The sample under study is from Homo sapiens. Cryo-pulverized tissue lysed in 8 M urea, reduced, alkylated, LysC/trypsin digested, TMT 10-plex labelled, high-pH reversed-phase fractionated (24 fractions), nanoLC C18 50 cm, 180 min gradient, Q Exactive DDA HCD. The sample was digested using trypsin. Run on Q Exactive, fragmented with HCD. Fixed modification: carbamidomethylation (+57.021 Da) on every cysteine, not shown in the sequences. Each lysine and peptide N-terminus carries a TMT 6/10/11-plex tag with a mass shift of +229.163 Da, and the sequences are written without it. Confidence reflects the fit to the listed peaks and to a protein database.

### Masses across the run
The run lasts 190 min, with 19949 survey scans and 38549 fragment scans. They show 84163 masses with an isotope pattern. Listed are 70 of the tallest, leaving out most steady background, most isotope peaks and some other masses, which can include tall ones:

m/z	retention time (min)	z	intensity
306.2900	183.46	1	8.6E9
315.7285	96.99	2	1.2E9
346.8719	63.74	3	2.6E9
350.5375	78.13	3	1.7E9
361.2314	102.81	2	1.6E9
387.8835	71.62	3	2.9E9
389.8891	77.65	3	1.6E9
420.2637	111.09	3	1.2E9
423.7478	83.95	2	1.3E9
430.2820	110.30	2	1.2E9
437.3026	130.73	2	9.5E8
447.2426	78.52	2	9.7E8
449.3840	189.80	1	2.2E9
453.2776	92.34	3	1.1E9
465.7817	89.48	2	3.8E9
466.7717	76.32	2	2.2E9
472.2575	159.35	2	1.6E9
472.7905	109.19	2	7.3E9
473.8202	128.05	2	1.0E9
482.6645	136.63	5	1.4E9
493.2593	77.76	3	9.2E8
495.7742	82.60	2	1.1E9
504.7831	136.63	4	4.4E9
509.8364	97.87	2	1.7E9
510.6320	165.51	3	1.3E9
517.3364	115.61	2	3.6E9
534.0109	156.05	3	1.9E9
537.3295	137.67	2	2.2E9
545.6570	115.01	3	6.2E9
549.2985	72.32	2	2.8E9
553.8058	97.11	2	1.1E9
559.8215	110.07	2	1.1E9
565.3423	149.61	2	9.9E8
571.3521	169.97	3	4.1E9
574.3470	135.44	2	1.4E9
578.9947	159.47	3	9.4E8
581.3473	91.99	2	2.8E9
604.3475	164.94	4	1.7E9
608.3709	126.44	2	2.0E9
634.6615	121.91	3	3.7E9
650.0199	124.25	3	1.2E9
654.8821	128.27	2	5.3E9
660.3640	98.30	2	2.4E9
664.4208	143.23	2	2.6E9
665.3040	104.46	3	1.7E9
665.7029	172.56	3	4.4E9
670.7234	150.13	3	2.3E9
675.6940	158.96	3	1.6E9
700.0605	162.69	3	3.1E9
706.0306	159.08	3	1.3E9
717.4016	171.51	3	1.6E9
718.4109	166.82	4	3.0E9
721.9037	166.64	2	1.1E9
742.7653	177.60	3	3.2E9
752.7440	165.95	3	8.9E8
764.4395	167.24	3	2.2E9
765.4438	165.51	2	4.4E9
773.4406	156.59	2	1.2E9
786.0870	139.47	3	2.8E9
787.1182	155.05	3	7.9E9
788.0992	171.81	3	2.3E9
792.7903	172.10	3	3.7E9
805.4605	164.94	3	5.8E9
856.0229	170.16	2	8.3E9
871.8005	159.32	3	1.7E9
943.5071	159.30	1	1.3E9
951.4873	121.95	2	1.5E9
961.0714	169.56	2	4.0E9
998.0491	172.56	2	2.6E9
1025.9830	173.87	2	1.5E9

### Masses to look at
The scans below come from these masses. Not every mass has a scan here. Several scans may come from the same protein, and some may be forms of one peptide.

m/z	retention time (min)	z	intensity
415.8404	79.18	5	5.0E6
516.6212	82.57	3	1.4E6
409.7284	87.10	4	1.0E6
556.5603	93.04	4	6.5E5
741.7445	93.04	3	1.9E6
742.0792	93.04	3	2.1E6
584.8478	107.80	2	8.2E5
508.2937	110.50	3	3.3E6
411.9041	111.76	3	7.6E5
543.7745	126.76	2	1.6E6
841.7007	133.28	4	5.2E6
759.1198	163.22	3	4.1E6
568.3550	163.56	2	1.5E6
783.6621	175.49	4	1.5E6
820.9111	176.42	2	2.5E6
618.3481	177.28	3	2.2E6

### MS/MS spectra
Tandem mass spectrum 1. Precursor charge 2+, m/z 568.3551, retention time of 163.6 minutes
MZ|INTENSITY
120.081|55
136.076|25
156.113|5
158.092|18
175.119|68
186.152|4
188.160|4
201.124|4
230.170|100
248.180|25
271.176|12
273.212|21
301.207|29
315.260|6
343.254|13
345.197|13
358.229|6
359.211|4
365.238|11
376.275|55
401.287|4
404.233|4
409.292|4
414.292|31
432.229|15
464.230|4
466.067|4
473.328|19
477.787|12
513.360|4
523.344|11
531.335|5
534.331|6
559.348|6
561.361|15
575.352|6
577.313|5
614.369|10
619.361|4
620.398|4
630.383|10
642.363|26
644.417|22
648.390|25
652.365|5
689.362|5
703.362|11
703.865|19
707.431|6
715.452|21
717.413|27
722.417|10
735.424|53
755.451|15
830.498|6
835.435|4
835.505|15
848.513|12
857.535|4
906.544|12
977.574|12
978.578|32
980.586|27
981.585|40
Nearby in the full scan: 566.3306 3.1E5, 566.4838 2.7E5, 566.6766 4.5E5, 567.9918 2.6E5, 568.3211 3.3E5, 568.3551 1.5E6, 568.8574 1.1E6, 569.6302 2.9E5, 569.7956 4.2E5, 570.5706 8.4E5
Ions assigned:
m/z 120.08: F immonium
m/z 158.09: y1-17
m/z 175.12: y1
m/z 230.17: cleaved tag
m/z 271.18: y2-17
m/z 273.21: a1
m/z 301.21: b1
m/z 401.29: y3
m/z 414.29: b2
m/z 559.35: p-18(2+)
m/z 561.36: b3
m/z 575.35: y5
m/z 620.40: a4
m/z 630.38: b4-18
m/z 648.39: b4
m/z 707.43: a5
m/z 717.41: b5-18
m/z 722.42: y6
m/z 735.42: b5
m/z 830.50: b6-18
m/z 835.51: y7
m/z 848.51: b6
First choice: ALFSSLLR [confident]

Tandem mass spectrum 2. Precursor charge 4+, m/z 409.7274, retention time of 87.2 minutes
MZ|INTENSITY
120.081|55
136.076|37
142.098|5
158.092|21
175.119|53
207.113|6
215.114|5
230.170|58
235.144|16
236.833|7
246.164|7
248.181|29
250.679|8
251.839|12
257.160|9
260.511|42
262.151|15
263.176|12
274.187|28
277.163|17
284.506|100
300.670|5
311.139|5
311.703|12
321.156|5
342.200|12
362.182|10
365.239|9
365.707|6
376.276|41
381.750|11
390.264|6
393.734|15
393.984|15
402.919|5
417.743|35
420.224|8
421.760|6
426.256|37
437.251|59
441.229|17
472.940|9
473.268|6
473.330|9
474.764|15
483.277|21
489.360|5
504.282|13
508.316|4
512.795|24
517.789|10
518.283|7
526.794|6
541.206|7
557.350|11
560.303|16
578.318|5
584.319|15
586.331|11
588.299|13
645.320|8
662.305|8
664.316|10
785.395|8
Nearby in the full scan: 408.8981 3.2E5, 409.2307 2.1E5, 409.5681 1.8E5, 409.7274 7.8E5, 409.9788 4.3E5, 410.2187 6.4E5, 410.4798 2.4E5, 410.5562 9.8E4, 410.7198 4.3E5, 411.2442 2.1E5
Ions assigned:
m/z 120.08: F immonium
m/z 136.08: Y immonium
m/z 158.09: y1-17
m/z 175.12: y1
m/z 230.17: cleaved tag
m/z 246.16: b4(3+)
m/z 257.16: y2-17
m/z 263.18: b2-17(2+)
m/z 274.19: y2
m/z 284.51: b5(3+)
m/z 311.14: int FY
m/z 311.70: b3-17(2+)
m/z 417.74: b5-17(2+)
m/z 420.22: y3-17
m/z 426.26: b5(2+)
m/z 437.25: y3
m/z 474.76: b6-17(2+)
m/z 483.28: b6(2+)
m/z 517.79: b7-18(2+)
m/z 518.28: b7-17(2+)
m/z 526.79: b7(2+)
m/z 584.32: y4
m/z 785.40: y6
First choice: RRPPDNSFYVR [confident]

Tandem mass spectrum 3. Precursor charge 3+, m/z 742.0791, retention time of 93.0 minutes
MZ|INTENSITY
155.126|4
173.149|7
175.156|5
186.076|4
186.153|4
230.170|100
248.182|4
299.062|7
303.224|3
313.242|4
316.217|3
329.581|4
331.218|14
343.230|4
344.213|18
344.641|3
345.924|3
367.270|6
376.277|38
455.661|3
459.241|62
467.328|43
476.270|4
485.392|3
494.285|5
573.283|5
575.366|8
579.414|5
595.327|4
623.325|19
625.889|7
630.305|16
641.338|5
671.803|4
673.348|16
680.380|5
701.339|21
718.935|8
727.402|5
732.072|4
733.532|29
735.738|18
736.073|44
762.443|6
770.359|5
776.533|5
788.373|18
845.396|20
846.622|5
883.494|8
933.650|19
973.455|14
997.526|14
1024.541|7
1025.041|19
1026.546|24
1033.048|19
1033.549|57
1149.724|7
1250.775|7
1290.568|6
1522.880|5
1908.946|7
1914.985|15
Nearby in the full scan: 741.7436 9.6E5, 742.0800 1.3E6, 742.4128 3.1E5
Ions assigned:
m/z 230.17: cleaved tag
m/z 316.22: a1
m/z 344.21: b1
m/z 367.27: y2(2+)
m/z 376.28: y1
m/z 459.24: b2
m/z 467.33: y4(2+)
m/z 573.28: b3
m/z 575.37: y6(2+)
m/z 625.89: y7(2+)
m/z 630.31: b4
m/z 673.35: a5
m/z 701.34: b5
m/z 733.53: y2
m/z 735.74: p-18(3+)
m/z 736.07: p-17(3+)
m/z 770.36: b6-18
m/z 788.37: b6
m/z 845.40: b7
m/z 846.62: y3
m/z 933.65: y4
m/z 973.46: b8
m/z 1149.72: y6
m/z 1250.78: y7
m/z 1290.57: b11
m/z 1522.88: y10
First choice: NDNGASGQTSESIKK at M+1 [confident]

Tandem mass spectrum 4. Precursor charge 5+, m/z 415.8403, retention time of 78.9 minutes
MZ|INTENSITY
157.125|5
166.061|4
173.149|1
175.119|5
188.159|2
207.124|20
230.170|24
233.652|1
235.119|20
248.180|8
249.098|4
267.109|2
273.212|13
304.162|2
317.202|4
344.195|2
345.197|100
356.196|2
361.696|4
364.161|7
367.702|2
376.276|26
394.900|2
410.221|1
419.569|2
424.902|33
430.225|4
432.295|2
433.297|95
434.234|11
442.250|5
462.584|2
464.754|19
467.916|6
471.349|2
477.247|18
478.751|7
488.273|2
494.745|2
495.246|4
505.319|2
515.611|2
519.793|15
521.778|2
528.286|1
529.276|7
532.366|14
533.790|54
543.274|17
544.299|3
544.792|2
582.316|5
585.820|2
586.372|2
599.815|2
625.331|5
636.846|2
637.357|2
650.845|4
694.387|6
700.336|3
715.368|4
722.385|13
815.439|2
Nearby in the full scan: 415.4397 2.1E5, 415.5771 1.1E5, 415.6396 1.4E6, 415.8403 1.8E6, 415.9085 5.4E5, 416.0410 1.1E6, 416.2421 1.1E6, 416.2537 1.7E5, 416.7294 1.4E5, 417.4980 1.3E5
Ions assigned:
m/z 207.12: int PH-28
m/z 230.17: cleaved tag
m/z 235.12: int PH
m/z 249.10: int HE-18
m/z 267.11: int HE
m/z 317.20: a1
m/z 345.20: b1
m/z 356.20: b7(3+)
m/z 364.16: int PHE
m/z 376.28: y1
m/z 433.30: y2
m/z 434.23: b9(3+)
m/z 442.25: b2
m/z 477.25: b10(3+)
m/z 488.27: int PPHR
m/z 532.37: y3
m/z 533.79: b7(2+)
m/z 582.32: b8(2+)
m/z 625.33: int PHRPH
m/z 650.85: b9(2+)
m/z 715.37: b10(2+)
m/z 722.39: int PPHRPH
m/z 815.44: b5-17
First choice: DPPHRPHPHELVGK at M+1 [confident]

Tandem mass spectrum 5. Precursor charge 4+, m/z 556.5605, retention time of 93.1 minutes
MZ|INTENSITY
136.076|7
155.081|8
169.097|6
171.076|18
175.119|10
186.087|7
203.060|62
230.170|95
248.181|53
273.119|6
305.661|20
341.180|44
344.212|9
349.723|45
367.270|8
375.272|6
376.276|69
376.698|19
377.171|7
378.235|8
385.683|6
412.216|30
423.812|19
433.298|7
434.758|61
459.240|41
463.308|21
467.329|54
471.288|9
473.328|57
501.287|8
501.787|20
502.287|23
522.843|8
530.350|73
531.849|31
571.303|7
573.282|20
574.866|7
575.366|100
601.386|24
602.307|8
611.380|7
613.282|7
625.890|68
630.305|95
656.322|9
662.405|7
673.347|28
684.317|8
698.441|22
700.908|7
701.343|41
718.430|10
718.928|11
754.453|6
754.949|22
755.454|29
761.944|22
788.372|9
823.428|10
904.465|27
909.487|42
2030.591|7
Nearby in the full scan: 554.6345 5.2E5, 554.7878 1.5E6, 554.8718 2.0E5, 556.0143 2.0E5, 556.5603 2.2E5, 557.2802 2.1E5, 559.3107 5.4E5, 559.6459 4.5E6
Ions assigned:
m/z 230.17: cleaved tag
m/z 273.12: int SGQ
m/z 344.21: b1
m/z 367.27: y2(2+)
m/z 376.28: y1
m/z 423.81: y3(2+)
m/z 459.24: b2
m/z 467.33: y4(2+)
m/z 522.84: y5-18(2+)
m/z 531.85: y5(2+)
m/z 573.28: b3
m/z 575.37: y6(2+)
m/z 602.31: a4
m/z 613.28: b4-17
m/z 625.89: y7(2+)
m/z 630.31: b4
m/z 673.35: a5
m/z 684.32: b5-17
m/z 701.34: b5
m/z 718.43: y9(2+)
m/z 718.93: y9(2+) isotope
m/z 761.94: y10(2+)
m/z 788.37: b6
First choice: NDNGASGQTSESIKK [confident]

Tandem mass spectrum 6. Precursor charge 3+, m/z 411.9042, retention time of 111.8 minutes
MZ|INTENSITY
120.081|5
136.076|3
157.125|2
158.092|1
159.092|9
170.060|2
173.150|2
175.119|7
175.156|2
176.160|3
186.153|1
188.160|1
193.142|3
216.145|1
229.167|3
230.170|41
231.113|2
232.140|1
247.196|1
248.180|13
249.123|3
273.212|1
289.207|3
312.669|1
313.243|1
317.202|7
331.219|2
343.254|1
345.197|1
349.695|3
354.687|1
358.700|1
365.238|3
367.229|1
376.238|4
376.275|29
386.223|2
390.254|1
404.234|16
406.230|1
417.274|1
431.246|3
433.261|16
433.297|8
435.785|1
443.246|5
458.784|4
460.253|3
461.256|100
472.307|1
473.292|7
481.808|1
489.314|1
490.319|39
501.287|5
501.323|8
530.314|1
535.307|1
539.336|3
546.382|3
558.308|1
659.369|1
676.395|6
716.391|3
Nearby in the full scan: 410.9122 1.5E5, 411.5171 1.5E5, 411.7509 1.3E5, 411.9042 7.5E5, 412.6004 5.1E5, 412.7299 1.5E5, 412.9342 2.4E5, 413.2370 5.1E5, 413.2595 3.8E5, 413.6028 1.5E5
Ions assigned:
m/z 159.09: W immonium
m/z 230.17: cleaved tag
m/z 289.21: a1
m/z 317.20: b1
m/z 376.24: a2
m/z 376.28: y1
m/z 386.22: b2-18
m/z 404.23: b2
m/z 406.23: p-17(3+)
m/z 433.26: a3
m/z 443.25: b3-18
m/z 461.26: b3
m/z 472.31: y2-18
m/z 473.29: y2-17
m/z 490.32: y2
m/z 530.31: a4
m/z 558.31: b4
m/z 659.37: y3-17
m/z 676.40: y3
First choice: SSGPWNK [confident]

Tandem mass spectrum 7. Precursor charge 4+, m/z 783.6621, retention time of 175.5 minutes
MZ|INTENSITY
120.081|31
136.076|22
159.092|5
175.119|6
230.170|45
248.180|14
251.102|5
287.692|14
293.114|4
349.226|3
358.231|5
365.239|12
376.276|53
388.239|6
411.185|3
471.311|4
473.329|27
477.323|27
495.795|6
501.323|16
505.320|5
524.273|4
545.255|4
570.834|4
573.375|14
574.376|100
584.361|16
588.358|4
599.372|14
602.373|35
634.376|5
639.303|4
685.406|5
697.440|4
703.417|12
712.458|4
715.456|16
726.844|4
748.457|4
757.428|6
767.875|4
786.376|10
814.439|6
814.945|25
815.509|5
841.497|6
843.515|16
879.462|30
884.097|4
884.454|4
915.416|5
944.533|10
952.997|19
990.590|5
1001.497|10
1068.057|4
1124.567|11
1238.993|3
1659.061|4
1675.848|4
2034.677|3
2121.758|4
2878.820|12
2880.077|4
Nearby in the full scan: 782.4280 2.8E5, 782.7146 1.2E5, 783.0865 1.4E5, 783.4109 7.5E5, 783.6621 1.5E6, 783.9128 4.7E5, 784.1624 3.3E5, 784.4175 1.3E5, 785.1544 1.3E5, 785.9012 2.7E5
Ions assigned: none
First choice: unidentified

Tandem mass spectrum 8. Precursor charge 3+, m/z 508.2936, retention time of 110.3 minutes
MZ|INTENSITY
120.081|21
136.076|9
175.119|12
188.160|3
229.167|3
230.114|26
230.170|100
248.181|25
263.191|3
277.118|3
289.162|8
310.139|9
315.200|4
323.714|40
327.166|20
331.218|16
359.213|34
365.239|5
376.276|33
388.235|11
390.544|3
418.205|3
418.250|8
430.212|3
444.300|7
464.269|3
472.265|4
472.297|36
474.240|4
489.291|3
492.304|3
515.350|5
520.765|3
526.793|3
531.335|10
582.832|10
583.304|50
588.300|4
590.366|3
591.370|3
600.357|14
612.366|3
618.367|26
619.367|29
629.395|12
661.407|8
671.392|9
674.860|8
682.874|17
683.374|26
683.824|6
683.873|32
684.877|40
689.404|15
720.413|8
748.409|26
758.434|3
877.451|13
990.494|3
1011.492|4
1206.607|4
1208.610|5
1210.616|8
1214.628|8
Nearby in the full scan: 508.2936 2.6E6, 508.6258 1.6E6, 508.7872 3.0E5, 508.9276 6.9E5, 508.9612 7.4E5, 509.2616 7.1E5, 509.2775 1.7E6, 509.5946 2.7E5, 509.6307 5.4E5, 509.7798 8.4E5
Ions assigned:
m/z 120.08: F immonium
m/z 230.17: cleaved tag
m/z 315.20: y3-17(2+)
m/z 323.71: y3(2+)
m/z 331.22: a1
m/z 359.21: b1
m/z 376.28: y1
m/z 388.24: y4(2+)
m/z 444.30: a2
m/z 472.30: b2
m/z 515.35: y2-17
m/z 582.83: y7(2+)
m/z 591.37: a3
m/z 619.37: b3
m/z 629.40: y3-17
m/z 720.41: a4
m/z 748.41: b4
m/z 758.43: y4-17
m/z 877.45: b5
First choice: ELFEENRK [confident]

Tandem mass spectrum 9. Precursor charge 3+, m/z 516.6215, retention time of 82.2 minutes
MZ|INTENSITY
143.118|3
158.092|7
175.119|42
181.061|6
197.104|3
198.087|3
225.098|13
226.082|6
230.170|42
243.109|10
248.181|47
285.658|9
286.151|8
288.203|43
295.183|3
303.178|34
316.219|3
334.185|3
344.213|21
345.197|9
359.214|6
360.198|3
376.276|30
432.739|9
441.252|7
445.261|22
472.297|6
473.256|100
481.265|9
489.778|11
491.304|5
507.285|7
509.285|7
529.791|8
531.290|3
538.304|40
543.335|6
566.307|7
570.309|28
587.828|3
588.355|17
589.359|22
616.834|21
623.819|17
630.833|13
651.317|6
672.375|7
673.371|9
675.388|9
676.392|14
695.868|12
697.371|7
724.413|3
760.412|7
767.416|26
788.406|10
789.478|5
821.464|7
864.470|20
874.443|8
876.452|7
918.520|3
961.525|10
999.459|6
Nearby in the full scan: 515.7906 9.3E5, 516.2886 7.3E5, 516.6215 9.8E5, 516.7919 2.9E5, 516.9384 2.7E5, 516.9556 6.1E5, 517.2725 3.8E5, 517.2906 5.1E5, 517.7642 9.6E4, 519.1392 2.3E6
Ions assigned:
m/z 158.09: y1-17
m/z 175.12: y1
m/z 230.17: cleaved tag
m/z 288.20: y2
m/z 316.22: a1
m/z 344.21: b1
m/z 432.74: y7-17(2+)
m/z 441.25: y7(2+)
m/z 445.26: a2
m/z 473.26: b2
m/z 481.27: y8-17(2+)
m/z 489.78: y8(2+)
m/z 509.29: b7(2+)
m/z 529.79: y9-17(2+)
m/z 531.29: y4
m/z 538.30: y9(2+)
m/z 566.31: b8(2+)
m/z 570.31: b3
m/z 630.83: b9(2+)
m/z 767.42: y6-17
m/z 864.47: y7-17
m/z 961.53: y8-17
First choice: NEPPPPRNELR [confident]

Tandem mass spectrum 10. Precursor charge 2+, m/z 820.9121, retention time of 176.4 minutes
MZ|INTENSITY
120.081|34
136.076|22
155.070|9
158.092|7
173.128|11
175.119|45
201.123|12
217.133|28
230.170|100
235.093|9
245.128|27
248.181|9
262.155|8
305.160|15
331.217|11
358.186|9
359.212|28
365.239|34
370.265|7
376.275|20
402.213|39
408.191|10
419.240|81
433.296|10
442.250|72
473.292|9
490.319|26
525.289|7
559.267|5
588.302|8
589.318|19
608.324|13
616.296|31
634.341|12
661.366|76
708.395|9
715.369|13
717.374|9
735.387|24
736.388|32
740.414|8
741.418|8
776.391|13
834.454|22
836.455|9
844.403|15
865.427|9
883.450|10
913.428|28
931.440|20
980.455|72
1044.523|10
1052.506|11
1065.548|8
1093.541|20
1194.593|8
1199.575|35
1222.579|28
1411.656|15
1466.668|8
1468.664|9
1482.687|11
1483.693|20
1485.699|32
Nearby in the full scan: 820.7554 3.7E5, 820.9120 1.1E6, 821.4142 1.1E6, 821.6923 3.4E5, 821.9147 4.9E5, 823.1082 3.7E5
Ions assigned:
m/z 120.08: F immonium
m/z 158.09: y1-17
m/z 175.12: y1
m/z 217.13: int PF-28
m/z 230.17: cleaved tag
m/z 245.13: int PF
m/z 305.16: y2-17
m/z 402.21: y3-17
m/z 419.24: y3
m/z 442.25: b2
m/z 589.32: b3
m/z 661.37: y5
m/z 708.40: a4
m/z 736.39: b4
m/z 776.39: y6
m/z 865.43: b5
m/z 980.46: b6
m/z 1052.51: y8
m/z 1065.55: a7
m/z 1093.54: b7
m/z 1194.59: a8
m/z 1199.58: y9
m/z 1222.58: b8
First choice: PDFFEDLEPFR [confident]

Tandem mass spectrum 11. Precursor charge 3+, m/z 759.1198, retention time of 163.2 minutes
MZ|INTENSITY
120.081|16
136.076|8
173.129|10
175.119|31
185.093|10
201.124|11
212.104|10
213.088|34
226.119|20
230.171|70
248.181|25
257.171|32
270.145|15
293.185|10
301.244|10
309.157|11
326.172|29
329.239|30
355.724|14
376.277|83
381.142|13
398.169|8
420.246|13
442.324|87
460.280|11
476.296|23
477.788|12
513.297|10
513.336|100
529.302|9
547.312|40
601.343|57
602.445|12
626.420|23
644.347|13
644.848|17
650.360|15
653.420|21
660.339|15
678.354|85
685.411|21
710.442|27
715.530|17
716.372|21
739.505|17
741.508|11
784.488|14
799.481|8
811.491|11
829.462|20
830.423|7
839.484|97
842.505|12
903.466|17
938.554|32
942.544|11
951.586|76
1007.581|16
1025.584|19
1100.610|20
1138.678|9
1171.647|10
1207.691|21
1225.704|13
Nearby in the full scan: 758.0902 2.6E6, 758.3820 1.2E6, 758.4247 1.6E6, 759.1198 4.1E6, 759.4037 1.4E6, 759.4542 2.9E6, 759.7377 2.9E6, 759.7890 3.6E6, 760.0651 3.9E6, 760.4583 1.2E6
Ions assigned:
m/z 173.13: int SL-28
m/z 185.09: int PD-28
m/z 201.12: int SL
m/z 212.10: int PN
m/z 213.09: int PD
m/z 230.17: cleaved tag
m/z 257.17: y2(2+)
m/z 301.24: a1
m/z 326.17: int PDL
m/z 329.24: b1
m/z 376.28: y1
m/z 398.17: int PNGE
m/z 442.32: b2
m/z 476.30: y6(2+)
m/z 513.34: y2
m/z 626.42: y3
m/z 653.42: b4
m/z 710.44: b5
m/z 739.51: y4
m/z 811.49: a6
m/z 839.48: b6
m/z 938.55: b7
m/z 951.59: y6
m/z 1007.58: b8-18
m/z 1025.58: b8
m/z 1138.68: b9
m/z 1207.69: b10-18
m/z 1225.70: b10
First choice: VLPNGEVSLSVPDLIHK [confident]

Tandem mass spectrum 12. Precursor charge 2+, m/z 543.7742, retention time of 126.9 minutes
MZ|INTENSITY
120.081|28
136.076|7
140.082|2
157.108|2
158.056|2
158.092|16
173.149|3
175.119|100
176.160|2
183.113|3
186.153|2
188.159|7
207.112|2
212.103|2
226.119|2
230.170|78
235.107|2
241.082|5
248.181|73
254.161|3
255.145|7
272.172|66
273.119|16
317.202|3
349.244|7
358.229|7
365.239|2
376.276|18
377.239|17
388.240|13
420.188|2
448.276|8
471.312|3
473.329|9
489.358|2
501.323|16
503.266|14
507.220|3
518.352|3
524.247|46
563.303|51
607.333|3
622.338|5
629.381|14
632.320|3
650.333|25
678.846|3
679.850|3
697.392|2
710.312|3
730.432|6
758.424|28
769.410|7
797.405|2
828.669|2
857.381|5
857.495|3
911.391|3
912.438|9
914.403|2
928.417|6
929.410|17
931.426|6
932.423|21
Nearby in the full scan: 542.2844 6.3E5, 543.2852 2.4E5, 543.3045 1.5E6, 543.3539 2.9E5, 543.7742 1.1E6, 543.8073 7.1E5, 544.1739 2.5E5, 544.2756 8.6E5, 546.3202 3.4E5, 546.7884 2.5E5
Ions assigned:
m/z 120.08: F immonium
m/z 157.11: y1-18
m/z 158.09: y1-17
m/z 175.12: y1
m/z 207.11: int SF-28
m/z 230.17: cleaved tag
m/z 235.11: int SF
m/z 273.12: y2-17
m/z 349.24: a1
m/z 377.24: b1
m/z 420.19: y3-17
m/z 448.28: b2
m/z 507.22: y4-17
m/z 524.25: y4
m/z 563.30: b3
m/z 622.34: a4
m/z 632.32: b4-18
m/z 650.33: b4
m/z 710.31: y6
m/z 769.41: a5
m/z 797.41: b5
m/z 912.44: b6
First choice: FADSFDR [confident]

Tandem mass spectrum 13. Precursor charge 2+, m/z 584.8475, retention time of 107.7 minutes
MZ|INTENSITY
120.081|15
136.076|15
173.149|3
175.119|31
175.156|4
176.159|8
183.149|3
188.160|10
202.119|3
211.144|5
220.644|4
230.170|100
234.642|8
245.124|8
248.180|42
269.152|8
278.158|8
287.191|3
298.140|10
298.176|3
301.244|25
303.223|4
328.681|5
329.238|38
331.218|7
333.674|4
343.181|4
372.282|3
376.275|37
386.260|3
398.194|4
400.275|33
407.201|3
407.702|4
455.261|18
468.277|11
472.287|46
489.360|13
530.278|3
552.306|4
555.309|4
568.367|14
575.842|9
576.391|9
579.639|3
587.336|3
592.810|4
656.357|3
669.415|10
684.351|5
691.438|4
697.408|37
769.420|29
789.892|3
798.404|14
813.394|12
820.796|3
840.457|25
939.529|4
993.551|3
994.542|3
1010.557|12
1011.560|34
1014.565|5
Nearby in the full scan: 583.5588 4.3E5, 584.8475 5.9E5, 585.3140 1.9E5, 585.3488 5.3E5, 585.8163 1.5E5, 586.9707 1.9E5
Ions assigned:
m/z 175.12: y1
m/z 230.17: cleaved tag
m/z 245.12: y2-17
m/z 298.14: int PAE
m/z 298.18: int PLS
m/z 301.24: a1
m/z 329.24: b1
m/z 372.28: a2
m/z 400.28: b2
m/z 455.26: y4-17
m/z 472.29: y4
m/z 568.37: b4
m/z 575.84: p-18(2+)
m/z 669.42: a5
m/z 697.41: b5
m/z 769.42: y7
m/z 840.46: y8
First choice: VAPAEPLSR [confident]
Likely also present: THSEEFTNSLK [z=3] - y1 376.28, b2 468.28, y2 489.36, b3 555.31, y3 576.39, b4 684.35, b5 813.39

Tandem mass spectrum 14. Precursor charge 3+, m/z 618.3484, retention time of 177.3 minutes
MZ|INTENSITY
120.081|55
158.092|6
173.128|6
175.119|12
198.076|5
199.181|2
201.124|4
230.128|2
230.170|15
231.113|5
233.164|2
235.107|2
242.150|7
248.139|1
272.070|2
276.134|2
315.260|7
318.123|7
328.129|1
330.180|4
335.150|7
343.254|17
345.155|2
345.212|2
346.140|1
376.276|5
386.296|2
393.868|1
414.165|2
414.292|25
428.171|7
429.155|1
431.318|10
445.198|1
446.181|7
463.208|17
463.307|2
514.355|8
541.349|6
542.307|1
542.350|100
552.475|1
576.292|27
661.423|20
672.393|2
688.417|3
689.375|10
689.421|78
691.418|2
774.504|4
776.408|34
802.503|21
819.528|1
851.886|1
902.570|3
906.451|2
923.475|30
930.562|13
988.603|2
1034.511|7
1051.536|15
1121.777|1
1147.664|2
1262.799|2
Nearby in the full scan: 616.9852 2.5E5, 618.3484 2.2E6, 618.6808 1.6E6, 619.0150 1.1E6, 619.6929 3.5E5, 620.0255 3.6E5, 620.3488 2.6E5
Ions assigned:
m/z 120.08: F immonium
m/z 158.09: y1-17
m/z 173.13: int SL-28
m/z 175.12: y1
m/z 201.12: int SL
m/z 230.17: cleaved tag
m/z 235.11: int FS
m/z 242.15: int LQ
m/z 248.14: int QF-28
m/z 276.13: int QF
m/z 315.26: a1
m/z 318.12: y2-17
m/z 335.15: y2
m/z 343.25: b1
m/z 386.30: a2
m/z 414.29: b2
m/z 445.20: y3-18
m/z 446.18: y3-17
m/z 463.21: y3
m/z 514.36: a3
m/z 542.35: b3
m/z 576.29: y4
m/z 661.42: a4
m/z 672.39: b4-17
m/z 689.38: y5
m/z 689.42: b4
m/z 774.50: a5
m/z 776.41: y6
m/z 802.50: b5
m/z 902.57: a6
m/z 906.45: y7-17
m/z 923.48: y7
m/z 930.56: b6
m/z 1034.51: y8-17
m/z 1051.54: y8
First choice: IAQFLQFSLIQCR [confident]

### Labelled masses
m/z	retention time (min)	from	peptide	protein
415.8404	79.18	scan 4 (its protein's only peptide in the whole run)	DPPHRPHPHELVGK at M+1	RELA (rests on one peptide)
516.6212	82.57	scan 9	NEPPPPRNELR	SLTM
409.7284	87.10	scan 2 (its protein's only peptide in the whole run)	RRPPDNSFYVR	UBE2W (rests on one peptide)
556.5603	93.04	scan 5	NDNGASGQTSESIKK	SLTM
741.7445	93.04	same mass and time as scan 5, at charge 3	NDNGASGQTSESIKK	SLTM
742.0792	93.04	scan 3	NDNGASGQTSESIKK at M+1	SLTM
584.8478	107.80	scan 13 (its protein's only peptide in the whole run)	VAPAEPLSR	MTCL1 (rests on one peptide)
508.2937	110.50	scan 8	ELFEENRK	TASOR
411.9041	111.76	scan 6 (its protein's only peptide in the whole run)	SSGPWNK	CDV3 (rests on one peptide)
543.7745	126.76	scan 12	FADSFDR	CANX
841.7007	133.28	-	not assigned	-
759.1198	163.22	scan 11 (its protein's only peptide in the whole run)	VLPNGEVSLSVPDLIHK	C1orf226 (rests on one peptide)
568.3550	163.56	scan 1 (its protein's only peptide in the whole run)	ALFSSLLR	ABCB8 (rests on one peptide)
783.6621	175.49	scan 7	not assigned	-
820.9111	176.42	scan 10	PDFFEDLEPFR	CANX
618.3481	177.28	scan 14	IAQFLQFSLIQCR	TASOR

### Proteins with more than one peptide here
- Scans 3, 5 and 9: 2 peptides of SAFB-like transcription modulator (SLTM, Q9NWH9). These scans cover residues 528-542 and 829-839 of its 1034 residues.
- Scans 8 and 14: 2 peptides of Protein TASOR (TASOR, Q9UK61). These scans cover residues 527-539 and 621-628 of its 1670 residues.
- Scans 10 and 12: 2 peptides of Calnexin (CANX, P27824). These scans cover residues 71-77 and 405-415 of its 592 residues.